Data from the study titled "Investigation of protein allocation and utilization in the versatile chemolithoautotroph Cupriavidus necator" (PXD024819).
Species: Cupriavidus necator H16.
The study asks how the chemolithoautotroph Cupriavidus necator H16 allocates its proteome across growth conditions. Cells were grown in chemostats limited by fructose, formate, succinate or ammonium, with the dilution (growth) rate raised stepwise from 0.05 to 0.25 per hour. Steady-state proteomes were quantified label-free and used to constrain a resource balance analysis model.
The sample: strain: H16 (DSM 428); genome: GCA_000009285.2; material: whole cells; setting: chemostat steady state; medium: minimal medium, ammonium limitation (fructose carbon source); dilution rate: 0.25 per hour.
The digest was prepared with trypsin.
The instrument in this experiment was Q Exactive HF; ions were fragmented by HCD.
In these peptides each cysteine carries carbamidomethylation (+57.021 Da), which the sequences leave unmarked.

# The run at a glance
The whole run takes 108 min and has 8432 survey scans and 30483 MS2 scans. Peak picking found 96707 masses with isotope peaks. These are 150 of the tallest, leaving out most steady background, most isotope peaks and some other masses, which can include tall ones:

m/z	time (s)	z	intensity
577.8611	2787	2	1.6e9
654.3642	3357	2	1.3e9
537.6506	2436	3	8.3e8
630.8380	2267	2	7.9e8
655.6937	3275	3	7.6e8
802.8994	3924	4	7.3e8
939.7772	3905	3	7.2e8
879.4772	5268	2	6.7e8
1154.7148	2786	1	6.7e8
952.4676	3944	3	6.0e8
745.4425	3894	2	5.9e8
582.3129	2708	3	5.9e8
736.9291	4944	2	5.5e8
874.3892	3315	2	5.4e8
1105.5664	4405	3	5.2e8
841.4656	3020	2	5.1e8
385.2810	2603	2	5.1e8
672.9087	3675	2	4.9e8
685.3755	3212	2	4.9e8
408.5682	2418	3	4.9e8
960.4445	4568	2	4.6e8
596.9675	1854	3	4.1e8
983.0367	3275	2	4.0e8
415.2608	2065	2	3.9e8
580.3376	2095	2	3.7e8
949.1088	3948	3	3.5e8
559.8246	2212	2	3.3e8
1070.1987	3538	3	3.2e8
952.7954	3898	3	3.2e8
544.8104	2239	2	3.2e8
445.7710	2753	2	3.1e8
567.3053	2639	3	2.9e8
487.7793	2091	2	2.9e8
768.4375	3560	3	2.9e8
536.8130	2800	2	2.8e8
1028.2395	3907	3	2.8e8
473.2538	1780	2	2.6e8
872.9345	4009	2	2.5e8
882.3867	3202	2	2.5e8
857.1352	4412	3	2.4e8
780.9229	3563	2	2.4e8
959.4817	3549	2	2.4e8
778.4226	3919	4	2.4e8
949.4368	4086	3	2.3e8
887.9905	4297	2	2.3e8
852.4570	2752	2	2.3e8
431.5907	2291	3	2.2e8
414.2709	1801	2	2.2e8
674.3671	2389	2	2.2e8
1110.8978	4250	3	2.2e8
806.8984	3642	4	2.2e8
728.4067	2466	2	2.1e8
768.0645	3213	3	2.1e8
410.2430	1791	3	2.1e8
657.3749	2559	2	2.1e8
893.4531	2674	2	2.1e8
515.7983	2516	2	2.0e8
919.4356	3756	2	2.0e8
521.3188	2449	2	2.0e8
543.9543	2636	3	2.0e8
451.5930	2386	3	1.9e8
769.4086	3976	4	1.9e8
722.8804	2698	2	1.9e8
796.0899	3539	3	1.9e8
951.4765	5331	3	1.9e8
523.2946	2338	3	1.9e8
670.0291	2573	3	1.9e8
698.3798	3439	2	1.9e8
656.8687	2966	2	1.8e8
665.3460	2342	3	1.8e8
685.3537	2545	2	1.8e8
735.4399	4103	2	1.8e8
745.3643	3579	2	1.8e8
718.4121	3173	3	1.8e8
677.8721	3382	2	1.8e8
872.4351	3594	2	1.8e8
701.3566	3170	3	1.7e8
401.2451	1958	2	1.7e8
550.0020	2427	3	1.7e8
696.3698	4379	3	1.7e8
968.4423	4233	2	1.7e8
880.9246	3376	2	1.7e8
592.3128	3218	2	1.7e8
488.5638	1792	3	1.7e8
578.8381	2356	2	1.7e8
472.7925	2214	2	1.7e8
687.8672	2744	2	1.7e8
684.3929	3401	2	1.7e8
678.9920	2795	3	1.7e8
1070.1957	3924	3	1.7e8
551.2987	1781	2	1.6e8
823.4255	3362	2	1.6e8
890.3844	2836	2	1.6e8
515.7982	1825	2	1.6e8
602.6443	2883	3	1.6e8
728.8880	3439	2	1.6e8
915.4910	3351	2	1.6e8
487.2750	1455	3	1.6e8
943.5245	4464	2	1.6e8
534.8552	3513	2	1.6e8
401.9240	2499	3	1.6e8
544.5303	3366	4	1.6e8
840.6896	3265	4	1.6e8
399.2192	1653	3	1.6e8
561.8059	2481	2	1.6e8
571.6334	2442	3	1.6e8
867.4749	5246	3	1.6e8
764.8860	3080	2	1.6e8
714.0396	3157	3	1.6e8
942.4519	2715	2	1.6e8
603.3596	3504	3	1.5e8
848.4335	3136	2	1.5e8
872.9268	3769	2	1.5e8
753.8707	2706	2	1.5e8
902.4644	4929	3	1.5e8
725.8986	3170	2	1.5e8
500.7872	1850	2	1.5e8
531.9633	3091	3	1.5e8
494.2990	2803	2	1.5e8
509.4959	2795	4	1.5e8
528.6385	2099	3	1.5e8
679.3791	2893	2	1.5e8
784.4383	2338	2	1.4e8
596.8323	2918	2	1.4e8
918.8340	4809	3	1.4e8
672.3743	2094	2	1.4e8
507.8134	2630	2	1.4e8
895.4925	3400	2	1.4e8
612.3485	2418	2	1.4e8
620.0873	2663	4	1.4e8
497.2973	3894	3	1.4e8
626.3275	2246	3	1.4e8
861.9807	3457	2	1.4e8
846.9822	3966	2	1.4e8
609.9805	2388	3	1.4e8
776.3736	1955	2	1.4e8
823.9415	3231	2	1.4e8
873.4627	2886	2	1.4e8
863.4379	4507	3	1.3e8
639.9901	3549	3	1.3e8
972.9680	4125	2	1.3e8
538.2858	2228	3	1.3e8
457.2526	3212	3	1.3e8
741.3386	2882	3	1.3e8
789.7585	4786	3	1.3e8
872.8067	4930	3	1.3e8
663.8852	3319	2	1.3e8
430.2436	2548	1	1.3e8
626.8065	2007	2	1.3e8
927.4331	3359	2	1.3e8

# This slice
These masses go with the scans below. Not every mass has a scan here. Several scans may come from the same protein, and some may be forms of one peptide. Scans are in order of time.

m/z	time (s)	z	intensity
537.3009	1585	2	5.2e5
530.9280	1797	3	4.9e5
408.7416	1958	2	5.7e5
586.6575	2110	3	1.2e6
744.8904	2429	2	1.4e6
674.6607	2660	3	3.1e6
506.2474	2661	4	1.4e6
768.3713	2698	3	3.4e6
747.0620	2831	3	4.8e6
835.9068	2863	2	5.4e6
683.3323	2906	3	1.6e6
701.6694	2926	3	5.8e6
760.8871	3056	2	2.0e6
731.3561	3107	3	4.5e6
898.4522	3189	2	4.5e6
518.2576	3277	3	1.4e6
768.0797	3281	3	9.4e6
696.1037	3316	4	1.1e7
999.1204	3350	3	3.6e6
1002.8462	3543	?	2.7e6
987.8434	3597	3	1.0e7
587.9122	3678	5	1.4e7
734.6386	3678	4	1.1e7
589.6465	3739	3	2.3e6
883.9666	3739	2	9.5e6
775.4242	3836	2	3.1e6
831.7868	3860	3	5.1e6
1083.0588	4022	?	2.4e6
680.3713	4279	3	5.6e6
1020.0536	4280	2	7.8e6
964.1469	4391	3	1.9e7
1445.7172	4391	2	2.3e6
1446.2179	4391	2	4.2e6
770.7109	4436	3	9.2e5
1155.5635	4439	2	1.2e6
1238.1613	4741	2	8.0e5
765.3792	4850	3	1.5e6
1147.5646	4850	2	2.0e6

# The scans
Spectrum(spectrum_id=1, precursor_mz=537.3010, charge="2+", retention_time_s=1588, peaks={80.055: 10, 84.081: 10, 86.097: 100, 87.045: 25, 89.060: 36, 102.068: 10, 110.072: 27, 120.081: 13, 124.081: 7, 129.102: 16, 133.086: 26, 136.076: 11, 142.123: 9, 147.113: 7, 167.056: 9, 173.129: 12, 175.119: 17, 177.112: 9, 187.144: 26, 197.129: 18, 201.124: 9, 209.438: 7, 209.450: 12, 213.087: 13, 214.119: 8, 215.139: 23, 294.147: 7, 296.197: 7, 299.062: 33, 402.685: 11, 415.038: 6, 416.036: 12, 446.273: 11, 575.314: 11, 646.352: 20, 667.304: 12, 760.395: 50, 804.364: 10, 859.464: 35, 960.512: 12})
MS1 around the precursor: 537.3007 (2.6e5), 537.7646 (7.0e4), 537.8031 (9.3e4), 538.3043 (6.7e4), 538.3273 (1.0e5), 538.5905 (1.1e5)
Peptide: ITVNAEATVR
Conf.: almost certain
Runners-up: -
Labelled peaks:
175.119  y(1)+
446.273  y(4)+
575.314  y(5)+
646.352  y(6)+
760.395  y(7)+
859.464  y(8)+
960.512  y(9)+
215.139  b(2)+
197.129  b(2)-H2O+
296.197  b(3)-H2O+
187.144  a(2)+
173.129  internal TV-CO
201.124  internal TV
214.119  internal VN
86.097  imm(L/I)

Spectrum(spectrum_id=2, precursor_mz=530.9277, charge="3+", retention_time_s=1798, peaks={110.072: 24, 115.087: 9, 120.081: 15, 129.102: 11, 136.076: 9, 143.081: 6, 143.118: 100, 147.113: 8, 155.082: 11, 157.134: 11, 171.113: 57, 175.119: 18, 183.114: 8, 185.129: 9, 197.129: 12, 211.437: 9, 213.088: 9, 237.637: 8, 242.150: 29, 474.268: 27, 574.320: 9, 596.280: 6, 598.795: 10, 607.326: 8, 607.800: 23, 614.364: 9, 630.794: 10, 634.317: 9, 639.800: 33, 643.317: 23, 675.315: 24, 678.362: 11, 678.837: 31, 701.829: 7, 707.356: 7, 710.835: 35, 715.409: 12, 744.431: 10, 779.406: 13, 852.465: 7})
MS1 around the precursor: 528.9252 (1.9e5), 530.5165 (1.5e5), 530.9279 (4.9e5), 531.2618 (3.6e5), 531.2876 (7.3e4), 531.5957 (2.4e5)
Peptide: GLAASGW(+31.99)HTAALTM(+15.99)R
Conf.: more likely than not
Runners-up: -
Labelled peaks:
175.119  y(1)+
607.326  y(5)+
678.362  y(6)+
779.406  y(7)+
596.280  y(10)++
639.800  y(11)++
710.835  y(13)++
171.113  b(2)+
242.150  b(3)+
675.315  b(7)+
614.364  y(6)-CH4SO+
715.409  y(7)-CH4SO+
852.465  y(8)-CH4SO+
607.800  y(11)-CH4SO++
630.794  y(11)-H2O++
678.837  y(13)-CH4SO++
701.829  y(13)-H2O++
143.118  a(2)+
115.087  internal AA-CO
143.081  internal AA
157.134  internal LA-CO
185.129  internal LA
110.072  imm(H)

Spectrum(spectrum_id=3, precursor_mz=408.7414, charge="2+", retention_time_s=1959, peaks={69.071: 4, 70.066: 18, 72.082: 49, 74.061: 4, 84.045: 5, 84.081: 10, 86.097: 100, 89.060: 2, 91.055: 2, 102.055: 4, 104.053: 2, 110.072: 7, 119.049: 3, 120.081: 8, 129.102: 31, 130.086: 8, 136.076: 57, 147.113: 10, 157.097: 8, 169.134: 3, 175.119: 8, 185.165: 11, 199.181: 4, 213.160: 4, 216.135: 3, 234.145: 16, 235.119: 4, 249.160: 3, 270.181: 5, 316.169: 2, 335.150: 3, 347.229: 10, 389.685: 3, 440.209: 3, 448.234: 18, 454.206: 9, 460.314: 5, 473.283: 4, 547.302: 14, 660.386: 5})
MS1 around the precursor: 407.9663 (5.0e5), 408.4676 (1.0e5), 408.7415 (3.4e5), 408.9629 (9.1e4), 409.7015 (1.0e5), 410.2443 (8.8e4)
Peptide: GVIVLCR
Conf.: almost certain
Runners-up: -
Labelled peaks:
175.119  y(1)+
335.150  y(2)+
448.234  y(3)+
547.302  y(4)+
660.386  y(5)+
157.097  b(2)+
270.181  b(3)+
129.102  a(2)+
185.165  internal VI-CO
213.160  internal VI
72.082  imm(V)
86.097  imm(L/I)

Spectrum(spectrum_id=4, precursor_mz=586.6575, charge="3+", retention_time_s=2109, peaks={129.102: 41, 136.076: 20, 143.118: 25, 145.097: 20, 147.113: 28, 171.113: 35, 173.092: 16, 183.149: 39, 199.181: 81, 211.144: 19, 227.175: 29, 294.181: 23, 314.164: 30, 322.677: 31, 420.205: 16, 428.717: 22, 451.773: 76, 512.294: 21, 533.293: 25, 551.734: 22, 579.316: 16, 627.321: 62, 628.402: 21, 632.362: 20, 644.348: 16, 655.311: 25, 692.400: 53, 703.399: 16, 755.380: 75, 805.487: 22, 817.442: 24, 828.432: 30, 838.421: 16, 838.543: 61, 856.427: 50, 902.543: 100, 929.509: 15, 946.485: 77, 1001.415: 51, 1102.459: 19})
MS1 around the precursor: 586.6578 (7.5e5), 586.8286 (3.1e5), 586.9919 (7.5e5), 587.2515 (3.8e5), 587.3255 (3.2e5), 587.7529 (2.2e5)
Peptide: LRGANDQTPIIM(+15.99)LTAK
Conf.: almost certain
Runners-up: -
Labelled peaks:
147.113  y(1)+
579.316  y(5)+
692.400  y(6)+
805.487  y(7)+
902.543  y(8)+
451.773  y(8)++
512.294  b(5)+
627.321  b(6)+
314.164  b(6)++
755.380  b(7)+
856.427  b(8)+
428.717  b(8)++
129.102  y(1)-H2O+
628.402  y(6)-CH4SO+
838.543  y(8)-CH4SO+
838.421  b(8)-H2O+
420.205  b(8)-NH3++
828.432  a(8)+
145.097  internal TA-CO
173.092  internal TA
183.149  internal PI-CO
211.144  internal PI
Further peaks fit a co-eluting peptide: IIENAVGDLTK, 2+, precursor 586.83. Ions: b(2)+ 227.175, y(5)+ 533.293, y(6)+ 632.362, y(7)+ 703.399, y(8)+ 817.442, y(9)+ 946.485

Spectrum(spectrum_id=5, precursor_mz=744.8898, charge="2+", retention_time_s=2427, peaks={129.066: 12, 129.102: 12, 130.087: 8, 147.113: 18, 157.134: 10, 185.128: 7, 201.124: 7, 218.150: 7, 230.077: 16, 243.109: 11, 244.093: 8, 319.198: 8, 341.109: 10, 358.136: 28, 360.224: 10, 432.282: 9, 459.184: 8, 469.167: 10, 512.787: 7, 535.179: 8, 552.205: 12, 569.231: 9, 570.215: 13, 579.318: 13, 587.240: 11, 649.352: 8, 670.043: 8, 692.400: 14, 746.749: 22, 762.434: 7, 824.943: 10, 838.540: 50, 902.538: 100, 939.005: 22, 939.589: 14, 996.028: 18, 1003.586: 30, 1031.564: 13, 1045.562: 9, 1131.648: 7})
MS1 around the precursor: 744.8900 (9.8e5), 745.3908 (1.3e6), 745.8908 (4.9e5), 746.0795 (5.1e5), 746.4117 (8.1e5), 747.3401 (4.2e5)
Compared with scan 4, the neutral mass is about 269.19 Da lighter. The peaks in common include scan 4's y(1)+, y(5)+, y(6)+ and y(8)+. Shifted by that mass: that scan's b(5)+ to 243.109 (b(3)+ here), b(6)+ to 358.136 (b(4)+ here), b(8)+ to 587.240 (b(6)+ here).
Peptide: GANDQTPIIM(+15.99)LTAK
Conf.: almost certain
Runners-up: -
Labelled peaks:
147.113  y(1)+
218.150  y(2)+
319.198  y(3)+
432.282  y(4)+
579.318  y(5)+
692.400  y(6)+
902.538  y(8)+
1003.586  y(9)+
1131.648  y(10)+
129.066  b(2)+
243.109  b(3)+
358.136  b(4)+
587.240  b(6)+
129.102  y(1)-H2O+
130.087  y(1)-NH3+
201.124  y(2)-NH3+
838.540  y(8)-CH4SO+
939.589  y(9)-CH4SO+
341.109  b(4)-NH3+
469.167  b(5)-NH3+
569.231  b(6)-H2O+
570.215  b(6)-NH3+
230.077  internal ND
244.093  internal DQ
459.184  internal NDQT

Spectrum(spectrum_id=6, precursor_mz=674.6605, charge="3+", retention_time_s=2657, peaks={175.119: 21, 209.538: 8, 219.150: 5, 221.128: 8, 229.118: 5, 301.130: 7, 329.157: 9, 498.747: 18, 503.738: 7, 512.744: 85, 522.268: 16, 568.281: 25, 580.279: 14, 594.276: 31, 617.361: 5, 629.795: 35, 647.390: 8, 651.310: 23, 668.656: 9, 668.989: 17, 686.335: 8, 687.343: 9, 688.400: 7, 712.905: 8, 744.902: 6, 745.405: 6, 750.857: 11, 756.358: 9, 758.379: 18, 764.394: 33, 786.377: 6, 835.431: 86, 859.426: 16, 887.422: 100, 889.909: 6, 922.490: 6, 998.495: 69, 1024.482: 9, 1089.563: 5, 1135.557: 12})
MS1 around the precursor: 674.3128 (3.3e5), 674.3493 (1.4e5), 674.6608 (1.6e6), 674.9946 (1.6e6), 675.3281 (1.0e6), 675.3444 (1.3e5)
Peptide: RGDIGSTAEHYALEAFER
Conf.: almost certain
Runners-up: -
Labelled peaks:
175.119  y(1)+
522.268  y(4)+
651.310  y(5)+
764.394  y(6)+
835.431  y(7)+
998.495  y(8)+
1135.557  y(9)+
568.281  y(9)++
329.157  b(3)+
687.343  b(7)+
758.379  b(8)+
887.422  b(9)+
1024.482  b(10)+
512.744  b(10)++
594.276  b(11)++
629.795  b(12)++
686.335  b(13)++
750.857  b(14)++
786.377  b(15)++
503.738  b(10)-H2O++
859.426  a(9)+
668.656  precursor-H2O+++
668.989  precursor-NH3+++
229.118  internal DI
301.130  internal HY

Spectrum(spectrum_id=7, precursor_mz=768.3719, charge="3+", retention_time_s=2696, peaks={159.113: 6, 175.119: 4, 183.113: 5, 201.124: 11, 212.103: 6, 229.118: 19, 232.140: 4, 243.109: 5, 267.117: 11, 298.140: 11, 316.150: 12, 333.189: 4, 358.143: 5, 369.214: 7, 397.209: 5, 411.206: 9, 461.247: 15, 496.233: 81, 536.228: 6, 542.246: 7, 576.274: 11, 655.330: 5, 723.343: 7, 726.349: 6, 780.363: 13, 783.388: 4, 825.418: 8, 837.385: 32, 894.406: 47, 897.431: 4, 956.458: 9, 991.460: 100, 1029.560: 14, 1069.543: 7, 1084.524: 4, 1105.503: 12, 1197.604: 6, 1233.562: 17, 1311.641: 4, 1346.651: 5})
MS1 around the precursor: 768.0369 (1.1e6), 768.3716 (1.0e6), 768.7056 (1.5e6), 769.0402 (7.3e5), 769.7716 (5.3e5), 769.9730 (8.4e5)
Peptide: no reliable match

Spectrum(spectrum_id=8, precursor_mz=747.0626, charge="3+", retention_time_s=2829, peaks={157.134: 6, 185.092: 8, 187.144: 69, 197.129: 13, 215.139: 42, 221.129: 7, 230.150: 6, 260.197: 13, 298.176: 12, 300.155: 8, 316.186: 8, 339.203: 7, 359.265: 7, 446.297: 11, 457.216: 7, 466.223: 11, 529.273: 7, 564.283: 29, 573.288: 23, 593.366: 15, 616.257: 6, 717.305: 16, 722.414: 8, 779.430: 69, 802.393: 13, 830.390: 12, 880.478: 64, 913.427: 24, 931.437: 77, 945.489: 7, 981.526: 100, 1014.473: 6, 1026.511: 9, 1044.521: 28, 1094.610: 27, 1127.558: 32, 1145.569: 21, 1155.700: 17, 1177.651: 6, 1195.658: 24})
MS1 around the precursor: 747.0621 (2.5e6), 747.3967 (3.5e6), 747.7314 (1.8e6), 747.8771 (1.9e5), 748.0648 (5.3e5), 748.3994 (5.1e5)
Peptide: TLTKNDEEITLTTGEFSVLK
Conf.: almost certain
Runners-up: -
Labelled peaks:
260.197  y(2)+
359.265  y(3)+
446.297  y(4)+
593.366  y(5)+
722.414  y(6)+
779.430  y(7)+
880.478  y(8)+
981.526  y(9)+
1094.610  y(10)+
1195.658  y(11)+
215.139  b(2)+
316.186  b(3)+
802.393  b(7)+
931.437  b(8)+
466.223  b(8)++
1044.521  b(9)+
1145.569  b(10)+
573.288  b(10)++
1177.651  y(11)-H2O+
197.129  b(2)-H2O+
298.176  b(3)-H2O+
913.427  b(8)-H2O+
457.216  b(8)-H2O++
1026.511  b(9)-H2O+
1127.558  b(10)-H2O+
564.283  b(10)-H2O++
187.144  a(2)+
230.150  internal TK

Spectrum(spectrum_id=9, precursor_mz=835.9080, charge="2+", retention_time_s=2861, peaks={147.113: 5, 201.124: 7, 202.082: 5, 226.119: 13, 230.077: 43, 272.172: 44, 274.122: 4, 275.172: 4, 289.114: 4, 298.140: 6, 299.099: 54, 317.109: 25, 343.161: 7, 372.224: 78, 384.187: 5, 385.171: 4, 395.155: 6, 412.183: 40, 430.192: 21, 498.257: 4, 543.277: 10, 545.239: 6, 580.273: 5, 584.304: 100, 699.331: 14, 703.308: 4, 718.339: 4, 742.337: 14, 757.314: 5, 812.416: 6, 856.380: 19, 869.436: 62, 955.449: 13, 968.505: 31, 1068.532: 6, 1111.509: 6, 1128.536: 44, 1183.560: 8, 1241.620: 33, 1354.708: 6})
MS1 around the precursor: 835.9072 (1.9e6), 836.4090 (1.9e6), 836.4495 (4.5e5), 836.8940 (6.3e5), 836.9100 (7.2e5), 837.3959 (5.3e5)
Peptide: NDSLLCVGLDPDPQK
Conf.: almost certain
Runners-up: -
Labelled peaks:
147.113  y(1)+
275.172  y(2)+
372.224  y(3)+
584.304  y(5)+
699.331  y(6)+
812.416  y(7)+
869.436  y(8)+
968.505  y(9)+
1128.536  y(10)+
1241.620  y(11)+
1354.708  y(12)+
230.077  b(2)+
317.109  b(3)+
430.192  b(4)+
543.277  b(5)+
703.308  b(6)+
1111.509  y(10)-NH3+
299.099  b(3)-H2O+
412.183  b(4)-H2O+
955.449  b(9)-NH3+
202.082  a(2)+
289.114  a(3)+
201.124  internal SL
226.119  internal PQ
274.122  internal LC

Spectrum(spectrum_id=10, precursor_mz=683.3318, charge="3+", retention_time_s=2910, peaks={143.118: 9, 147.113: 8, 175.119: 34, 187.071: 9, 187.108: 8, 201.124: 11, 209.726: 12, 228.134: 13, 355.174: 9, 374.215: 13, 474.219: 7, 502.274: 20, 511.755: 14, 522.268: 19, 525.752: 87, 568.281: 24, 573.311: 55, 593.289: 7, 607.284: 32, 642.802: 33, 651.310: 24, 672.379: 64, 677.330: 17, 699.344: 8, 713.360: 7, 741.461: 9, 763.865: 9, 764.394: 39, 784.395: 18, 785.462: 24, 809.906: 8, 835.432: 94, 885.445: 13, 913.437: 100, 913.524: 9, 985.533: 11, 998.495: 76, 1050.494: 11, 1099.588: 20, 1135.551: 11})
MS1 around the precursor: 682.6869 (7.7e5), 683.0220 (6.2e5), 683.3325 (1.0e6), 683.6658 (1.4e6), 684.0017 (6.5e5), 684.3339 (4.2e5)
Against scan 6, this peptide measures about 26.01 Da heavier. Shared peaks include that scan's y(1)+, y(4)+, y(5)+, y(6)+, y(7)+, y(8)+, y(9)+ and y(9)++. Moved by the same mass: scan 6's b(3)+ to 355.174, b(7)+ to 713.360, b(8)+ to 784.395, b(9)+ to 913.437, b(10)+ to 1050.494.
Peptide: (+26.02)-RGDIGSTAEHYALEAFER
Conf.: about even
Runners-up: -
Labelled peaks:
175.119  y(1)+
522.268  y(4)+
651.310  y(5)+
764.394  y(6)+
835.432  y(7)+
998.495  y(8)+
1135.551  y(9)+
568.281  y(9)++
355.174  b(3)+
713.360  b(7)+
784.395  b(8)+
913.437  b(9)+
1050.494  b(10)+
525.752  b(10)++
607.284  b(11)++
642.802  b(12)++
699.344  b(13)++
763.865  b(14)++
885.445  a(9)+
677.330  precursor-H2O+++

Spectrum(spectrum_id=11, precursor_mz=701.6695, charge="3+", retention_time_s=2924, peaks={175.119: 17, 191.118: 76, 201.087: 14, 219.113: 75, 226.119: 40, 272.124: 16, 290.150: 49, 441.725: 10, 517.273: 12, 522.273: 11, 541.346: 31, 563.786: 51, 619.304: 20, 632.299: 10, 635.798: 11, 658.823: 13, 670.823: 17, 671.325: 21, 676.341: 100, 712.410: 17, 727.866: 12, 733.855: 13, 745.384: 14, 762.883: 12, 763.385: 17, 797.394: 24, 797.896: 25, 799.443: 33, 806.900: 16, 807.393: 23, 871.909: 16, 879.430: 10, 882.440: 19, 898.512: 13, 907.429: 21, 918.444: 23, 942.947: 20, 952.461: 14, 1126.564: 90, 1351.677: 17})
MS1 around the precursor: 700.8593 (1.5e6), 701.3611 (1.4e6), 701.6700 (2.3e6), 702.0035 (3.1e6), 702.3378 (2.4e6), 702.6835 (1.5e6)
Peptide: AFAAEFDPQPFHLDEAAAR
Conf.: almost certain
Runners-up: -
Labelled peaks:
175.119  y(1)+
517.273  y(5)+
632.299  y(6)+
745.384  y(7)+
882.440  y(8)+
441.725  y(8)++
1126.564  y(10)+
563.786  y(10)++
1351.677  y(12)+
676.341  y(12)++
733.855  y(13)++
807.393  y(14)++
871.909  y(15)++
907.429  y(16)++
942.947  y(17)++
219.113  b(2)+
290.150  b(3)+
619.304  y(11)-NH3++
191.118  a(2)+
201.087  internal AE
226.119  internal PQ
272.124  internal AAE

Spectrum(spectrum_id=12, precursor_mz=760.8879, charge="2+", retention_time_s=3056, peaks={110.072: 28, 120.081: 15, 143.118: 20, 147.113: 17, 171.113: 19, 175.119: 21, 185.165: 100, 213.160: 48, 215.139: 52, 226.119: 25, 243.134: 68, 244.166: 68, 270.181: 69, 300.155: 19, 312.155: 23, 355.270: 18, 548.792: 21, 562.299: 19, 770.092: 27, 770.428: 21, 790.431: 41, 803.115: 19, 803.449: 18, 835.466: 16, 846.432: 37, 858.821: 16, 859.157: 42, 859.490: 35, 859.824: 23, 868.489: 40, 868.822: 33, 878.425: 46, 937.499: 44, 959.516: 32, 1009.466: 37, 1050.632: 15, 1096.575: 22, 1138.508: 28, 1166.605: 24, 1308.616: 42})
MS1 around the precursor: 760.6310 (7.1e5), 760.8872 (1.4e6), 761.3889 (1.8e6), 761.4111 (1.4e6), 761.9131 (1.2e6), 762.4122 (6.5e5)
Peptide: IVGLEMGADDYLPK
Conf.: almost certain
Runners-up: -
Labelled peaks:
147.113  y(1)+
244.166  y(2)+
878.425  y(8)+
1009.466  y(9)+
1138.508  y(10)+
1308.616  y(12)+
213.160  b(2)+
270.181  b(3)+
185.165  a(2)+
300.155  internal GLE

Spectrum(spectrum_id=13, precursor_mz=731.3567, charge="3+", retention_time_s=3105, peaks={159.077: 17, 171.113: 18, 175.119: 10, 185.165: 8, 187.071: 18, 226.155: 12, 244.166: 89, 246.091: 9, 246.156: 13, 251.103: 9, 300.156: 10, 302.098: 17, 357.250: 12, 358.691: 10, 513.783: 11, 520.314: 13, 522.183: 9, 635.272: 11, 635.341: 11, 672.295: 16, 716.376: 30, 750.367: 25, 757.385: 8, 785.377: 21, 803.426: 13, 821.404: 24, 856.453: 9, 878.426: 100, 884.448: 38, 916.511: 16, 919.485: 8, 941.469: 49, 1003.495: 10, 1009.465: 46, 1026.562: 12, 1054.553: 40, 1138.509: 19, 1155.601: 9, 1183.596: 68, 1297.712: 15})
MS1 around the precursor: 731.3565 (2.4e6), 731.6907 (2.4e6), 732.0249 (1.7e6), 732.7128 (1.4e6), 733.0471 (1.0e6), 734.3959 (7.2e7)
Compared with scan 12, this peptide measures about 671.29 Da heavier. The peaks in common include scan 12's y(2)+, y(8)+, y(9)+ and y(10)+. Shifted by that mass: that scan's b(2)+ to 884.448 (b(8)+ here), b(3)+ to 941.469 (b(9)+ here).
Peptide: GEDVDRIVGLEMGADDYLPK
Conf.: almost certain
Runners-up: -
Labelled peaks:
244.166  y(2)+
357.250  y(3)+
520.314  y(4)+
635.341  y(5)+
750.367  y(6)+
821.404  y(7)+
878.426  y(8)+
1009.465  y(9)+
1138.509  y(10)+
1003.495  y(18)++
187.071  b(2)+
302.098  b(3)+
672.295  b(6)+
785.377  b(7)+
884.448  b(8)+
941.469  b(9)+
1054.553  b(10)+
1183.596  b(11)+
226.155  y(2)-H2O+
159.077  a(2)+
757.385  a(7)+
856.453  a(8)+
1026.562  a(10)+
1155.601  a(11)+
171.113  internal GL
300.156  internal GLE

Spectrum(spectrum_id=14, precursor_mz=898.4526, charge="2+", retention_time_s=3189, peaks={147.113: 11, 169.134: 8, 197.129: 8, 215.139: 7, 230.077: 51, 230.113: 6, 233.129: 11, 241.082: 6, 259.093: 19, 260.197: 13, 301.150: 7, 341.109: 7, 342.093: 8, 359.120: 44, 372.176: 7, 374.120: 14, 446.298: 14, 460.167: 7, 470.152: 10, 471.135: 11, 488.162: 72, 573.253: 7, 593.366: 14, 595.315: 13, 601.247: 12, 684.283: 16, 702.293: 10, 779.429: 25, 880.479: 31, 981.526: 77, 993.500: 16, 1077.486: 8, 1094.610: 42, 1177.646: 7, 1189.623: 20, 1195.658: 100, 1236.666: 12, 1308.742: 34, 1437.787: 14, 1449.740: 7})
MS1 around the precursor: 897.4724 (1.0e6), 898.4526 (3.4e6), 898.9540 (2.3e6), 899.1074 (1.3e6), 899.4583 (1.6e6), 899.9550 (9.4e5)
Compared with scan 8, the neutral mass is about 443.28 Da lighter. Shared peaks include that scan's y(2)+, y(4)+, y(5)+, y(7)+, y(8)+, y(9)+, y(10)+ and y(11)+. Moved by the same mass: scan 8's b(7)+ to 359.120 (b(3)+ here), b(8)+ to 488.162 (b(4)+ here), b(9)+ to 601.247 (b(5)+ here), b(10)+ to 702.293 (b(6)+ here).
Peptide: NDEEITLTTGEFSVLK
Conf.: almost certain
Runners-up: -
Labelled peaks:
147.113  y(1)+
260.197  y(2)+
446.298  y(4)+
593.366  y(5)+
779.429  y(7)+
880.479  y(8)+
981.526  y(9)+
1094.610  y(10)+
1195.658  y(11)+
1308.742  y(12)+
1437.787  y(13)+
230.077  b(2)+
359.120  b(3)+
488.162  b(4)+
601.247  b(5)+
702.293  b(6)+
1177.646  y(11)-H2O+
341.109  b(3)-H2O+
342.093  b(3)-NH3+
470.152  b(4)-H2O+
471.135  b(4)-NH3+
684.283  b(6)-H2O+
460.167  a(4)+
573.253  a(5)+
197.129  internal IT-H2O
215.139  internal IT
241.082  internal EE-H2O
259.093  internal EE
372.176  internal EEI
374.120  internal DEE

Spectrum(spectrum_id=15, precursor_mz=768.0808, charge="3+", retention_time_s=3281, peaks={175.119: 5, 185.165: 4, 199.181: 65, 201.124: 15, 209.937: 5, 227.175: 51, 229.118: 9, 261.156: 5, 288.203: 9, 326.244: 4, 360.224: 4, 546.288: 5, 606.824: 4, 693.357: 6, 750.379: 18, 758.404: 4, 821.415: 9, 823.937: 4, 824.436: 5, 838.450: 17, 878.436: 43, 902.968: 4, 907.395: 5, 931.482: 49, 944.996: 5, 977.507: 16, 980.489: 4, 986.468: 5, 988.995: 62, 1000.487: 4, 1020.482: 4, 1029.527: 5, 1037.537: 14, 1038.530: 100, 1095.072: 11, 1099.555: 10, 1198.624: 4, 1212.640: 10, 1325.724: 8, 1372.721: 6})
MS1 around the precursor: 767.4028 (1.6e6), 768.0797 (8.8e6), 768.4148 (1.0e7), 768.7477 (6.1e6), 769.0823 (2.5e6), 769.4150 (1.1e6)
Peptide: LLVDGEFRPAGGIVGAGFEELR
Conf.: almost certain
Runners-up: -
Labelled peaks:
175.119  y(1)+
288.203  y(2)+
546.288  y(4)+
693.357  y(5)+
750.379  y(6)+
821.415  y(7)+
878.436  y(8)+
977.507  y(9)+
1372.721  y(14)+
838.450  y(16)++
902.968  y(17)++
931.482  y(18)++
988.995  y(19)++
1038.530  y(20)++
1095.072  y(21)++
227.175  b(2)+
326.244  b(3)+
1212.640  b(12)+
606.824  b(12)++
1325.724  b(13)+
980.489  y(19)-NH3++
1029.527  y(20)-H2O++
199.181  a(2)+

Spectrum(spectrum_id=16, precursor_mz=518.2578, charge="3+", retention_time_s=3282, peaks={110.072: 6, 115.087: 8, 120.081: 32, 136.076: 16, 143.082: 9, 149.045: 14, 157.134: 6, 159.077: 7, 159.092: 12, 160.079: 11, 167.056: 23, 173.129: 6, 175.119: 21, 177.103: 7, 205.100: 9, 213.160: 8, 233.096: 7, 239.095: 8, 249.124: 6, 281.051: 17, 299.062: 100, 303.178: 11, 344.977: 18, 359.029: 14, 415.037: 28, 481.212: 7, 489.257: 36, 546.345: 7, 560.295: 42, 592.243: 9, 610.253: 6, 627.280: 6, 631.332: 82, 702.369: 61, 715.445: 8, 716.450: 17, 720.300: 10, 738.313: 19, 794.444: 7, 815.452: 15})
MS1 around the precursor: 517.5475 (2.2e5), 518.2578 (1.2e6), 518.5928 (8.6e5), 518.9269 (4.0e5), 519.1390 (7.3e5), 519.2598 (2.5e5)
Peptide: MTFTEQLAAAWQR
Conf.: almost certain
Runners-up: -
Labelled peaks:
175.119  y(1)+
303.178  y(2)+
489.257  y(3)+
560.295  y(4)+
631.332  y(5)+
702.369  y(6)+
815.452  y(7)+
233.096  b(2)+
481.212  b(4)+
610.253  b(5)+
738.313  b(6)+
592.243  b(5)-H2O+
720.300  b(6)-H2O+
205.100  a(2)+
115.087  internal AA-CO
143.082  internal AA
249.124  internal TF
120.081  imm(F)
159.092  imm(W)

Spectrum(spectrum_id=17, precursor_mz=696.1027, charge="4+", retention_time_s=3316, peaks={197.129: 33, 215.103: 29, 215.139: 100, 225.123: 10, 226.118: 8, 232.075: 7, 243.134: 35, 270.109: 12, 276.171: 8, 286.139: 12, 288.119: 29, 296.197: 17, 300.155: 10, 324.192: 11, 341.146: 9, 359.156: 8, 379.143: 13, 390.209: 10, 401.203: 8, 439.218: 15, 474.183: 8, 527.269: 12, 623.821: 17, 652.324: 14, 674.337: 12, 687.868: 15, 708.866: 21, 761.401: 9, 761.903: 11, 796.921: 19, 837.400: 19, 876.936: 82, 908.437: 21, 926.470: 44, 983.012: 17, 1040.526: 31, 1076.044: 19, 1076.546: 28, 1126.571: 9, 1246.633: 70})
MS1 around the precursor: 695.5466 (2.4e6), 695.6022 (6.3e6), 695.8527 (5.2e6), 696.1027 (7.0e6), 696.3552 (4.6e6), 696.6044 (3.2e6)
Peptide: EIVDATADLVCAFKPQIAYFHSQR with an M+2 precursor
Conf.: almost certain
Runners-up: -
Labelled peaks:
390.209  y(3)+
527.269  y(4)+
674.337  y(5)+
837.400  y(6)+
908.437  y(7)+
1246.633  y(10)+
623.821  y(10)++
687.868  y(11)++
761.401  y(12)++
796.921  y(13)++
876.936  y(14)++
926.470  y(15)++
983.012  y(16)++
1040.526  y(17)++
1076.044  y(18)++
1126.571  y(19)++
243.134  b(2)+
225.123  b(2)-H2O+
324.192  b(3)-H2O+
439.218  b(4)-H2O+
215.139  a(2)+
215.103  internal VD
226.118  internal PQ
232.075  internal CA
270.109  internal DAT-H2O
276.171  internal FK
286.139  internal VDA
288.119  internal DAT
300.155  internal ADL
359.156  internal DATA
379.143  internal CAF
401.203  internal TADL
761.903  y(12)++ isotope
1076.546  y(18)++ isotope

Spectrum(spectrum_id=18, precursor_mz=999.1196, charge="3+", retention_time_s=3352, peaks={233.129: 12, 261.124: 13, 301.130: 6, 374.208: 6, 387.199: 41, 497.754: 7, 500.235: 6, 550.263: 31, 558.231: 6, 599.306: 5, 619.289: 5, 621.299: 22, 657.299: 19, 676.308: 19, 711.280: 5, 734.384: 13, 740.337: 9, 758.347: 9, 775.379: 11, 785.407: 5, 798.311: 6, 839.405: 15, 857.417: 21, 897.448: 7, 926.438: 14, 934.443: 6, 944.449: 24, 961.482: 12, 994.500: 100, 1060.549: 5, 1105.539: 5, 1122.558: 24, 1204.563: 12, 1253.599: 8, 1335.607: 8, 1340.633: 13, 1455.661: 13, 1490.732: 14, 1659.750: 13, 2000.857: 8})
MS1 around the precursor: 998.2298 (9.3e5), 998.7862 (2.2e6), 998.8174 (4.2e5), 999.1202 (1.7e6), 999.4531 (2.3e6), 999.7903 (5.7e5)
Peptide: YHADAVTVSPYMGFDSMQPYLAYPDR with an M+1 precursor
Conf.: almost certain
Runners-up: -
Labelled peaks:
387.199  y(3)+
550.263  y(4)+
621.299  y(5)+
734.384  y(6)+
897.448  y(7)+
994.500  y(8)+
497.754  y(8)++
1122.558  y(9)+
1253.599  y(10)+
1340.633  y(11)+
1455.661  y(12)+
1659.750  y(14)+
301.130  b(2)+
558.231  b(5)+
657.299  b(6)+
758.347  b(7)+
857.417  b(8)+
944.449  b(9)+
1204.563  b(11)+
1335.607  b(12)+
2000.857  b(18)+
1105.539  y(9)-NH3+
740.337  b(7)-H2O+
839.405  b(8)-H2O+
926.438  b(9)-H2O+
233.129  internal PY-CO
261.124  internal PY
374.208  internal PYL
711.280  internal PYMGFD

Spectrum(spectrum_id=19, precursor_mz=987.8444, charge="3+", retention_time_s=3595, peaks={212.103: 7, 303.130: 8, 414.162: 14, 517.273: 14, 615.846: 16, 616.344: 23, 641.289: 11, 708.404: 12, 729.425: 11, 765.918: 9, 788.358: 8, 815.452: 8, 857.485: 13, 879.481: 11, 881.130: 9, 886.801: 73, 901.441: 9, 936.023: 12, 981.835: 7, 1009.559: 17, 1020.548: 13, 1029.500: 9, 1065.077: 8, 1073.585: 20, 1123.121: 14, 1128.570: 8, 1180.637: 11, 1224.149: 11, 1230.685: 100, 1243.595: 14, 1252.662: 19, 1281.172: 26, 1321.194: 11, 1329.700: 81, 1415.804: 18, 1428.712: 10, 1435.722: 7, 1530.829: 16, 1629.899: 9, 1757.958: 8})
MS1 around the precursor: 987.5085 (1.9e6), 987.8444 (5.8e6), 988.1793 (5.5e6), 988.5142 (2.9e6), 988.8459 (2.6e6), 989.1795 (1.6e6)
Peptide: TSNPGGSDVQFLQVDGKPLYQLVAEAAR with an M+1 precursor
Conf.: almost certain
Runners-up: -
Labelled peaks:
517.273  y(5)+
616.344  y(6)+
729.425  y(7)+
857.485  y(8)+
1020.548  y(9)+
1230.685  y(11)+
615.846  y(11)++
1415.804  y(13)+
708.404  y(13)++
1530.829  y(14)+
765.918  y(14)++
1629.899  y(15)+
815.452  y(15)++
1757.958  y(16)+
879.481  y(16)++
936.023  y(17)++
1009.559  y(18)++
1073.585  y(19)++
1123.121  y(20)++
1180.637  y(21)++
1224.149  y(22)++
1252.662  y(23)++
1281.172  y(24)++
1329.700  y(25)++
886.801  y(25)+++
303.130  b(3)+
1065.077  y(19)-NH3++
1321.194  y(25)-NH3++
981.835  precursor-NH3+++
212.103  internal NP
414.162  internal PGGSD

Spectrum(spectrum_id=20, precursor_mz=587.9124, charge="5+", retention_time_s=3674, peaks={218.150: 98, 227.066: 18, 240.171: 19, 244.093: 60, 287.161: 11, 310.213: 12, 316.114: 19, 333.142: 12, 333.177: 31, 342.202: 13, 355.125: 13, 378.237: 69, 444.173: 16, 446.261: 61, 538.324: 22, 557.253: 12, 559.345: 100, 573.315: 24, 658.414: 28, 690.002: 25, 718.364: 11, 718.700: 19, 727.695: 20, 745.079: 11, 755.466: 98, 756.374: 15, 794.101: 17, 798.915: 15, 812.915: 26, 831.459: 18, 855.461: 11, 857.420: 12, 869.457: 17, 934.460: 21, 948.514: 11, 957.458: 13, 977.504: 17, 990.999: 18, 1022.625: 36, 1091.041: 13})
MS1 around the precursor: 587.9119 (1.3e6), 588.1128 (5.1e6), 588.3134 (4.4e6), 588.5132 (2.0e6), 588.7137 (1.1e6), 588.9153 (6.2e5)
Peptide: AEDQLEQLIHYIHDAHPGIPVILDAK
Conf.: highly likely
Runners-up: -
Labelled peaks:
218.150  y(2)+
333.177  y(3)+
446.261  y(4)+
559.345  y(5)+
658.414  y(6)+
755.466  y(7)+
378.237  y(7)++
1022.625  y(10)+
948.514  y(17)++
831.459  y(22)+++
316.114  b(3)+
444.173  b(4)+
557.253  b(5)+
957.458  b(16)++
690.002  b(18)+++
1091.041  b(19)++
727.695  b(19)+++
718.364  b(12)-H2O++
244.093  internal DQ
310.213  internal IPV
342.202  internal ILD
538.324  internal PVILD

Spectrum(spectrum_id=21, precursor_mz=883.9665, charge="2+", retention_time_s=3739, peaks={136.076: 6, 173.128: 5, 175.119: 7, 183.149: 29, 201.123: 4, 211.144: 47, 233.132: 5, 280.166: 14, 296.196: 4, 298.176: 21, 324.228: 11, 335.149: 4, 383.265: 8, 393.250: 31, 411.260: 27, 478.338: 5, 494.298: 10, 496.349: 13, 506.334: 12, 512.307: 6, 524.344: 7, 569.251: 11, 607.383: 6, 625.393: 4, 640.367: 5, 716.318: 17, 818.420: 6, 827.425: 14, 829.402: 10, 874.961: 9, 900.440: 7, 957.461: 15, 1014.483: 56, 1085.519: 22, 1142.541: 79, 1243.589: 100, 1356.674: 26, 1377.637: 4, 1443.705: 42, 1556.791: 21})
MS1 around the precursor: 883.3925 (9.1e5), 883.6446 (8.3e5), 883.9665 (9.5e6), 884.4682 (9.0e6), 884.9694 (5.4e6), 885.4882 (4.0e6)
Peptide: LPLSLTGAGGAIFSFCR
Conf.: almost certain
Runners-up: -
Labelled peaks:
175.119  y(1)+
335.149  y(2)+
569.251  y(4)+
716.318  y(5)+
829.402  y(6)+
900.440  y(7)+
957.461  y(8)+
1014.483  y(9)+
1085.519  y(10)+
1142.541  y(11)+
1243.589  y(12)+
1356.674  y(13)+
1443.705  y(14)+
1556.791  y(15)+
827.425  y(16)++
211.144  b(2)+
324.228  b(3)+
411.260  b(4)+
524.344  b(5)+
625.393  b(6)+
818.420  y(16)-H2O++
393.250  b(4)-H2O+
506.334  b(5)-H2O+
607.383  b(6)-H2O+
183.149  a(2)+
383.265  a(4)+
496.349  a(5)+
874.961  precursor-H2O++
173.128  internal LS-CO
201.123  internal LS
280.166  internal PLS-H2O
298.176  internal PLS
512.307  internal PLSLT

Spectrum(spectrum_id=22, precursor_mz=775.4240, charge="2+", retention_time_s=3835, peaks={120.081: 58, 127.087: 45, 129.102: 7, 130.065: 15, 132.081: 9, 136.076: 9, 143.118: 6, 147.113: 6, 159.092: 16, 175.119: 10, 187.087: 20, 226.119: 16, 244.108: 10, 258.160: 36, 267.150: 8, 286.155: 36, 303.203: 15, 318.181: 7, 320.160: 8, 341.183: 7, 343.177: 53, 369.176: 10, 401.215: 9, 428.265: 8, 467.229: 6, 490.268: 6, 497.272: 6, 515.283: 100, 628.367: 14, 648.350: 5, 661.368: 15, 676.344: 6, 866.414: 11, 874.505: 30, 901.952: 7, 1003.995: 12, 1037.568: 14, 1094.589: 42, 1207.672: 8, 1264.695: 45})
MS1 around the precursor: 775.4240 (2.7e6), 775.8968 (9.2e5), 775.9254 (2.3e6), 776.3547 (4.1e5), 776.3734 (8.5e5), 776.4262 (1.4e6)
Peptide: VWGLGYVFIPDGVK
Conf.: almost certain
Runners-up: -
Labelled peaks:
147.113  y(1)+
303.203  y(3)+
515.283  y(5)+
628.367  y(6)+
874.505  y(8)+
1037.568  y(9)+
1094.589  y(10)+
1207.672  y(11)+
1264.695  y(12)+
286.155  b(2)+
343.177  b(3)+
676.344  b(6)+
129.102  y(1)-H2O+
497.272  y(5)-H2O+
258.160  a(2)+
648.350  a(6)+
244.108  internal WG
320.160  internal GYV
369.176  internal PDGV
467.229  internal GYVF
120.081  imm(F)
136.076  imm(Y)
159.092  imm(W)

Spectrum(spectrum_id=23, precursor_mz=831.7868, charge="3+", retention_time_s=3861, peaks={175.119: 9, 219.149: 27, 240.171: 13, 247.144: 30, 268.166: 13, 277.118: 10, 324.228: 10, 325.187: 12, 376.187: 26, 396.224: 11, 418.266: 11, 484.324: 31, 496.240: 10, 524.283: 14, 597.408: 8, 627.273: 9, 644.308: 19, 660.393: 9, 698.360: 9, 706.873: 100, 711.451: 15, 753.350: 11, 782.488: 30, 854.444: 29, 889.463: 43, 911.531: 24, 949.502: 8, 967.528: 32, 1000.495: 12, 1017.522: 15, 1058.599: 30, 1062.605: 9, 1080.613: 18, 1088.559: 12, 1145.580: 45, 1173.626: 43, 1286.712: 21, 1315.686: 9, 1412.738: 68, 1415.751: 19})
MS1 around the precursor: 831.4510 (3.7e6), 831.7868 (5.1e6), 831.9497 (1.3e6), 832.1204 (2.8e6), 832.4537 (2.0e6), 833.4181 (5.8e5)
Peptide: QIVGDMPLLIPGIGAQGGDIEATVK with an M+1 precursor
Conf.: highly likely
Runners-up: -
Labelled peaks:
418.266  y(4)+
660.393  y(6)+
889.463  y(9)+
1017.522  y(10)+
1088.559  y(11)+
1145.580  y(12)+
1315.686  y(14)+
1412.738  y(15)+
706.873  y(15)++
644.308  b(6)+
854.444  b(8)+
967.528  b(9)+
1080.613  b(10)+
1000.495  y(10)-NH3+
698.360  y(15)-NH3++
496.240  b(5)-NH3+
1062.605  b(10)-H2O+
268.166  internal IPG
324.228  internal PLL
325.187  internal PGIG
396.224  internal PGIGA
524.283  internal PGIGAQ

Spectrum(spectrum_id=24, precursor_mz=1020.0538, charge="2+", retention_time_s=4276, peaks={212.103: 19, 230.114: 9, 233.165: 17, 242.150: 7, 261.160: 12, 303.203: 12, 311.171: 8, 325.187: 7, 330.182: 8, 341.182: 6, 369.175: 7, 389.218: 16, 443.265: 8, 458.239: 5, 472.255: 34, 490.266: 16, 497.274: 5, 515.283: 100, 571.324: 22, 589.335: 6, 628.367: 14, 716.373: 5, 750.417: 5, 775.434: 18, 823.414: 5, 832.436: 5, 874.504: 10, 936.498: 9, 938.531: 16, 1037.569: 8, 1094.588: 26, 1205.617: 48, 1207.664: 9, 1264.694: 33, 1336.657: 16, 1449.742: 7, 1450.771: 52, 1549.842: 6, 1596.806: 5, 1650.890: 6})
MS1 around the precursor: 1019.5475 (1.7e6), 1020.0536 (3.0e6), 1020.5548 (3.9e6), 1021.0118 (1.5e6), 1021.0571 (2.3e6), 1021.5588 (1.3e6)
Compared with scan 22, this peptide measures about 489.26 Da heavier. The peaks in common include scan 22's y(3)+, y(5)+, y(6)+, y(8)+, y(9)+, y(10)+ and y(11)+. Shifted by that mass: scan 22's b(3)+ to 832.436 (b(7)+ here).
Peptide: FIQTVWGLGYVFIPDGVK
Conf.: almost certain
Runners-up: -
Labelled peaks:
303.203  y(3)+
515.283  y(5)+
628.367  y(6)+
775.434  y(7)+
874.504  y(8)+
1037.569  y(9)+
1094.588  y(10)+
1207.664  y(11)+
1450.771  y(13)+
1549.842  y(14)+
1650.890  y(15)+
261.160  b(2)+
389.218  b(3)+
490.266  b(4)+
589.335  b(5)+
832.436  b(7)+
497.274  y(5)-H2O+
472.255  b(4)-H2O+
571.324  b(5)-H2O+
233.165  a(2)+
212.103  internal QT-H2O
230.114  internal QT
242.150  internal IQ
369.175  internal PDGV

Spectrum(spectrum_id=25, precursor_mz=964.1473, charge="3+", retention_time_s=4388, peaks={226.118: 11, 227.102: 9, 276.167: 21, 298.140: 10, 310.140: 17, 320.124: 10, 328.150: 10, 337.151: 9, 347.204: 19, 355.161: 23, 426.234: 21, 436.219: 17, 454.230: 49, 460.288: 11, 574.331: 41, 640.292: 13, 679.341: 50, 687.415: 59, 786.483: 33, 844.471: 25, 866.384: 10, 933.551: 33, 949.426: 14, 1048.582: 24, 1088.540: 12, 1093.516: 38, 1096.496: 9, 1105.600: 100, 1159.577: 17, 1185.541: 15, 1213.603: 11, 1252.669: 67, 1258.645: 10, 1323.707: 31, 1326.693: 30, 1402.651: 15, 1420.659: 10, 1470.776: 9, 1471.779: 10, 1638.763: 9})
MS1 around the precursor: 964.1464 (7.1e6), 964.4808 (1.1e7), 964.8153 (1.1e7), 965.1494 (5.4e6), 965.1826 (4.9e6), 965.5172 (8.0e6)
Peptide: GPAEVPGAPSETPETFAFGDFVLNLATR
Conf.: almost certain
Runners-up: -
Labelled peaks:
276.167  y(2)+
347.204  y(3)+
460.288  y(4)+
574.331  y(5)+
687.415  y(6)+
786.483  y(7)+
933.551  y(8)+
1048.582  y(9)+
1105.600  y(10)+
1252.669  y(11)+
1323.707  y(12)+
1470.776  y(13)+
226.118  b(3)+
355.161  b(4)+
454.230  b(5)+
679.341  b(8)+
1093.516  b(12)+
1420.659  b(15)+
1638.763  b(17)+
337.151  b(4)-H2O+
436.219  b(5)-H2O+
1402.651  b(15)-H2O+
426.234  a(5)+
227.102  internal PE
298.140  internal PAE
310.140  internal ETP-H2O
320.124  internal FGD
328.150  internal ETP
1471.779  y(13)+ isotope

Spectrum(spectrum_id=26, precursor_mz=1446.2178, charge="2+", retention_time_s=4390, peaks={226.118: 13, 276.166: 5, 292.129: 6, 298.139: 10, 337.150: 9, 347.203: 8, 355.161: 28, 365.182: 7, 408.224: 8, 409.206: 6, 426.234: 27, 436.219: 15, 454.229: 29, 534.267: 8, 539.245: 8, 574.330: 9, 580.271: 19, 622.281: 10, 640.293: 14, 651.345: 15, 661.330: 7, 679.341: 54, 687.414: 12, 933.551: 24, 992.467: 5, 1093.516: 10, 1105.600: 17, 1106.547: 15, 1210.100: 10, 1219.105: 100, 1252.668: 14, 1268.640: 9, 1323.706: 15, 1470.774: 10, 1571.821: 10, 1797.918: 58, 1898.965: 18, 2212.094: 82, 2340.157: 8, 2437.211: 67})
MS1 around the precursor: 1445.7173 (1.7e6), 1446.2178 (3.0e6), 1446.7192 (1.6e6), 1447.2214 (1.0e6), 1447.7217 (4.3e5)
Peptide: GPAEVPGAPSETPETFAFGDFVLNLATR with an M+1 precursor
Conf.: almost certain
Runners-up: -
Labelled peaks:
276.166  y(2)+
347.203  y(3)+
574.330  y(5)+
687.414  y(6)+
933.551  y(8)+
1105.600  y(10)+
1252.668  y(11)+
1323.706  y(12)+
1470.774  y(13)+
1571.821  y(14)+
1797.918  y(16)+
1898.965  y(17)+
2212.094  y(20)+
1106.547  y(20)++
2340.157  y(22)+
2437.211  y(23)+
1219.105  y(23)++
1268.640  y(24)++
226.118  b(3)+
355.161  b(4)+
454.229  b(5)+
679.341  b(8)+
992.467  b(11)+
1093.516  b(12)+
1210.100  y(23)-H2O++
337.150  b(4)-H2O+
436.219  b(5)-H2O+
661.330  b(8)-H2O+
426.234  a(5)+
651.345  a(8)+
298.139  internal PAE
539.245  internal PGAPSE

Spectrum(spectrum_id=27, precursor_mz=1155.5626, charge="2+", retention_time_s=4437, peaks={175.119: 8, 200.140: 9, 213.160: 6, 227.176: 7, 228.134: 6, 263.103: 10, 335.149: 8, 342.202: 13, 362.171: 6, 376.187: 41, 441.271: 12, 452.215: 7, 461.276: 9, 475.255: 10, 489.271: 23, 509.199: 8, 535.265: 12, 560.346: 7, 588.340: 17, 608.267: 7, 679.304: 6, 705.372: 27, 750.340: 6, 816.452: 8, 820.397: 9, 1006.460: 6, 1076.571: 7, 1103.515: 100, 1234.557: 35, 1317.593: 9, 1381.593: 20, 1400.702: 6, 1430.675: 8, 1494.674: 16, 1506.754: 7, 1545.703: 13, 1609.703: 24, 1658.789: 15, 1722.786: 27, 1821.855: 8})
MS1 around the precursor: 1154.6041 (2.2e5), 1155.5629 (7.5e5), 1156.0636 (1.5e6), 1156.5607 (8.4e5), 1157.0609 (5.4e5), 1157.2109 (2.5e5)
Peptide: FDLLVLDLM(+15.99)MPGEDGLSICR
Conf.: almost certain
Runners-up: -
Labelled peaks:
175.119  y(1)+
335.149  y(2)+
535.265  y(4)+
705.372  y(6)+
820.397  y(7)+
1006.460  y(9)+
1103.515  y(10)+
1234.557  y(11)+
1381.593  y(12)+
1494.674  y(13)+
1609.703  y(14)+
1722.786  y(15)+
1821.855  y(16)+
263.103  b(2)+
376.187  b(3)+
489.271  b(4)+
588.340  b(5)+
816.452  b(7)+
1076.571  b(9)+
1317.593  y(12)-CH4SO+
1430.675  y(13)-CH4SO+
1545.703  y(14)-CH4SO+
1658.789  y(15)-CH4SO+
461.276  a(4)+
560.346  a(5)+
213.160  internal LV
227.176  internal LL
342.202  internal DLL
441.271  internal DLLV

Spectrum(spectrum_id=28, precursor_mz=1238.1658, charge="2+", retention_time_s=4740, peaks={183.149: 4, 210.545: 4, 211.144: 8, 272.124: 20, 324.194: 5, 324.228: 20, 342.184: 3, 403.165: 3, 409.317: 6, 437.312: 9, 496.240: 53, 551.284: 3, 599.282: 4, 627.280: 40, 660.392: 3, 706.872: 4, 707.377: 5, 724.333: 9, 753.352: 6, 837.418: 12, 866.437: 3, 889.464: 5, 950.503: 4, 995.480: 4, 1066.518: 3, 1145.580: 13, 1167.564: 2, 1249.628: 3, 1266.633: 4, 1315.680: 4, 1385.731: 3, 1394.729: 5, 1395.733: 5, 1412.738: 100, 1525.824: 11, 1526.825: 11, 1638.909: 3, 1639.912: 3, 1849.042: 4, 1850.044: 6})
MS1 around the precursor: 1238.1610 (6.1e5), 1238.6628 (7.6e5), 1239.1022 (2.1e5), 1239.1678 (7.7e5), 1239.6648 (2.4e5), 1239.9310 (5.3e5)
Peptide: (-17.03)-QIVGDMPLLIPGIGAQGGDIEATVK
Conf.: highly likely
Runners-up: -
Labelled peaks:
660.392  y(6)+
889.464  y(9)+
1145.580  y(12)+
1315.680  y(14)+
1412.738  y(15)+
706.872  y(15)++
1525.824  y(16)+
1638.909  y(17)+
1849.042  y(19)+
324.194  b(3)+
496.240  b(5)+
627.280  b(6)+
724.333  b(7)+
837.418  b(8)+
950.503  b(9)+
1394.729  y(15)-H2O+
599.282  a(6)+
183.149  internal PL-CO
211.144  internal PL
272.124  internal VGD
324.228  internal PLL
342.184  internal MPL
403.165  internal VGDM
437.312  internal PLLI
707.377  y(15)++ isotope
1395.733  y(15)-H2O+ isotope
1526.825  y(16)+ isotope
1639.912  y(17)+ isotope
1850.044  y(19)+ isotope

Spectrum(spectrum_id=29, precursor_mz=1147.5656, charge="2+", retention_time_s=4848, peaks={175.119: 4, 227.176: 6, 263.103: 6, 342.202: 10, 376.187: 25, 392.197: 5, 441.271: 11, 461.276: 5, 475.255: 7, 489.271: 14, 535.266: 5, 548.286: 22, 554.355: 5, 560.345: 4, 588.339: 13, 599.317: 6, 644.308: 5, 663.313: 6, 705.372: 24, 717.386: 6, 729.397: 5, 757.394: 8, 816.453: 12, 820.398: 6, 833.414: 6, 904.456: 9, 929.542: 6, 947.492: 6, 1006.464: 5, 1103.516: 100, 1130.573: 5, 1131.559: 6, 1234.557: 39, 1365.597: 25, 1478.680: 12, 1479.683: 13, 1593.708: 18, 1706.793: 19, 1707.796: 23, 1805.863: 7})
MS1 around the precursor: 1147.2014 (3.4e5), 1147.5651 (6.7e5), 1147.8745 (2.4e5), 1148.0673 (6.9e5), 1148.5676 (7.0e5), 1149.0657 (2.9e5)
Compared with scan 27, the neutral mass is about 15.99 Da lighter. Shared peaks include scan 27's b(7)+, y(1)+, y(4)+, y(6)+, y(7)+, y(9)+, y(10)+ and y(11)+. Shifted by that mass: that scan's y(12)+ to 1365.597, y(13)+ to 1478.680, y(14)+ to 1593.708, y(15)+ to 1706.793, y(16)+ to 1805.863.
Peptide: FDLLVLDLMMPGEDGLSICR
Conf.: almost certain
Runners-up: -
Labelled peaks:
175.119  y(1)+
535.266  y(4)+
705.372  y(6)+
820.398  y(7)+
1006.464  y(9)+
1103.516  y(10)+
1234.557  y(11)+
1365.597  y(12)+
1478.680  y(13)+
1593.708  y(14)+
1706.793  y(15)+
1805.863  y(16)+
263.103  b(2)+
376.187  b(3)+
489.271  b(4)+
588.339  b(5)+
816.453  b(7)+
929.542  b(8)+
461.276  a(4)+
560.345  a(5)+
227.176  internal LL
342.202  internal DLL
441.271  internal DLLV
1479.683  y(13)+ isotope
1707.796  y(15)+ isotope

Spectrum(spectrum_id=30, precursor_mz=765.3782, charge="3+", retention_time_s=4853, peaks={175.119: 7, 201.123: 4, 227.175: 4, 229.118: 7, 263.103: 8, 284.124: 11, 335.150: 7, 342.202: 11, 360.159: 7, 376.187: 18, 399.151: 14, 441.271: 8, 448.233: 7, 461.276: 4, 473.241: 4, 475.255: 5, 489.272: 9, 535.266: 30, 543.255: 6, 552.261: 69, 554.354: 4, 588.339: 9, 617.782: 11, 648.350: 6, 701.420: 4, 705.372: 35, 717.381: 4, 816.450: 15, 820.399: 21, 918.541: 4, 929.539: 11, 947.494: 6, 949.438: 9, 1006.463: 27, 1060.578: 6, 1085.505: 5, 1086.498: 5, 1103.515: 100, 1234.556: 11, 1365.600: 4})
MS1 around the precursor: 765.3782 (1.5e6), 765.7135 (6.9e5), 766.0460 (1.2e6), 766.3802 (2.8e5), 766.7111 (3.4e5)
Same neutral mass as scan 29, in a different charge state and at about the same time. The peaks in common include that scan's y(1)+, y(4)+, y(6)+, y(7)+, y(9)+, y(10)+, y(11)+ and y(12)+.
Peptide: FDLLVLDLMMPGEDGLSICR
Conf.: almost certain
Runners-up: -
Labelled peaks:
175.119  y(1)+
335.150  y(2)+
448.233  y(3)+
535.266  y(4)+
648.350  y(5)+
705.372  y(6)+
820.399  y(7)+
949.438  y(8)+
1006.463  y(9)+
1103.515  y(10)+
552.261  y(10)++
1234.556  y(11)+
617.782  y(11)++
1365.600  y(12)+
263.103  b(2)+
376.187  b(3)+
489.272  b(4)+
588.339  b(5)+
701.420  b(6)+
816.450  b(7)+
929.539  b(8)+
1060.578  b(9)+
1085.505  y(10)-H2O+
1086.498  y(10)-NH3+
543.255  y(10)-H2O++
461.276  a(4)+
201.123  internal LS
227.175  internal LL
229.118  internal DL
284.124  internal PGE
342.202  internal DLL
360.159  internal DLM
399.151  internal PGED
441.271  internal DLLV
473.241  internal LDLM

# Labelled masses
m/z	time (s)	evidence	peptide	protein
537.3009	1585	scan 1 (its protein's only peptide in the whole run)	ITVNAEATVR	Pirin family protein (Q0KC45) (rests on one peptide)
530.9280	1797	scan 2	GLAASGW(+31.99)HTAALTM(+15.99)R (uncertain)	MaoC family dehydratase (Q0K0C2), if the peptide is right
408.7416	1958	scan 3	GVIVLCR	pyrF
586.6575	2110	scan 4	LRGANDQTPIIM(+15.99)LTAK	ompR
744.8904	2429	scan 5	GANDQTPIIM(+15.99)LTAK	ompR
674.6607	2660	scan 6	RGDIGSTAEHYALEAFER	pyrF
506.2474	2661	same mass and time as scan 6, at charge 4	RGDIGSTAEHYALEAFER	pyrF
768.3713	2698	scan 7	no label	-
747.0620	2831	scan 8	TLTKNDEEITLTTGEFSVLK	ompR
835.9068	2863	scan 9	NDSLLCVGLDPDPQK	pyrF
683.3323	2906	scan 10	(+26.02)-RGDIGSTAEHYALEAFER (uncertain)	pyrF, if the peptide is right
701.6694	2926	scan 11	AFAAEFDPQPFHLDEAAAR	MaoC family dehydratase (Q0K0C2)
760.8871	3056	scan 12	IVGLEMGADDYLPK	ompR
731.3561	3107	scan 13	GEDVDRIVGLEMGADDYLPK	ompR
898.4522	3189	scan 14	NDEEITLTTGEFSVLK	ompR
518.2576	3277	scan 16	MTFTEQLAAAWQR	pyrF
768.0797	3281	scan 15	LLVDGEFRPAGGIVGAGFEELR	MaoC family dehydratase (Q0K0C2)
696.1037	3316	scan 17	EIVDATADLVCAFKPQIAYFHSQR with an M+2 precursor	pyrF
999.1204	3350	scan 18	YHADAVTVSPYMGFDSMQPYLAYPDR with an M+1 precursor	pyrF
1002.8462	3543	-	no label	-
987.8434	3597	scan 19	TSNPGGSDVQFLQVDGKPLYQLVAEAAR with an M+1 precursor	pyrF
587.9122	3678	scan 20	AEDQLEQLIHYIHDAHPGIPVILDAK	pyrF
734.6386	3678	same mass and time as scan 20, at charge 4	AEDQLEQLIHYIHDAHPGIPVILDAK	pyrF
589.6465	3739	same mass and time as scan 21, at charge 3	LPLSLTGAGGAIFSFCR	pyrF
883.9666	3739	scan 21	LPLSLTGAGGAIFSFCR	pyrF
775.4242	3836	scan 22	VWGLGYVFIPDGVK	ompR
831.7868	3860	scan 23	QIVGDMPLLIPGIGAQGGDIEATVK with an M+1 precursor	pyrF
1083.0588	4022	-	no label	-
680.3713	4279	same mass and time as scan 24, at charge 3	FIQTVWGLGYVFIPDGVK	ompR
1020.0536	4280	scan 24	FIQTVWGLGYVFIPDGVK	ompR
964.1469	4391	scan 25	GPAEVPGAPSETPETFAFGDFVLNLATR	ompR
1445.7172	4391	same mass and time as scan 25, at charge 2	GPAEVPGAPSETPETFAFGDFVLNLATR	ompR
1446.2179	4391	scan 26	GPAEVPGAPSETPETFAFGDFVLNLATR with an M+1 precursor	ompR
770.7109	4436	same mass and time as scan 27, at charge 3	FDLLVLDLM(+15.99)MPGEDGLSICR	ompR
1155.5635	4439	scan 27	FDLLVLDLM(+15.99)MPGEDGLSICR	ompR
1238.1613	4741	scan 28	(-17.03)-QIVGDMPLLIPGIGAQGGDIEATVK	pyrF
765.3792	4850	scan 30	FDLLVLDLMMPGEDGLSICR	ompR
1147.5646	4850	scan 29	FDLLVLDLMMPGEDGLSICR	ompR

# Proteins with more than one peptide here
- Scans 3, 6, 9, 16, 17, 18, 19, 20, 21, 23 and 28: 10 peptides of Orotidine 5'-phosphate decarboxylase (pyrF, Q0K6Y9). These scans cover residues 1-174 and 200-224 of its 272 residues. Scan 10 may belong here too.
- Scans 4, 5, 8, 12, 13, 14, 22, 24, 25, 26, 27, 29 and 30: 10 peptides of Response regulator, OmpR-family (ompR, Q0KBM3). These scans cover residues 50-69, 71-106, 125-172 and 223-240 of its 240 residues.
- Scans 11 and 15: 2 peptides of MaoC family dehydratase (H16_A1714, Q0K0C2). These scans cover residues 29-47 and 68-89 of its 157 residues. Scan 2 may belong here too.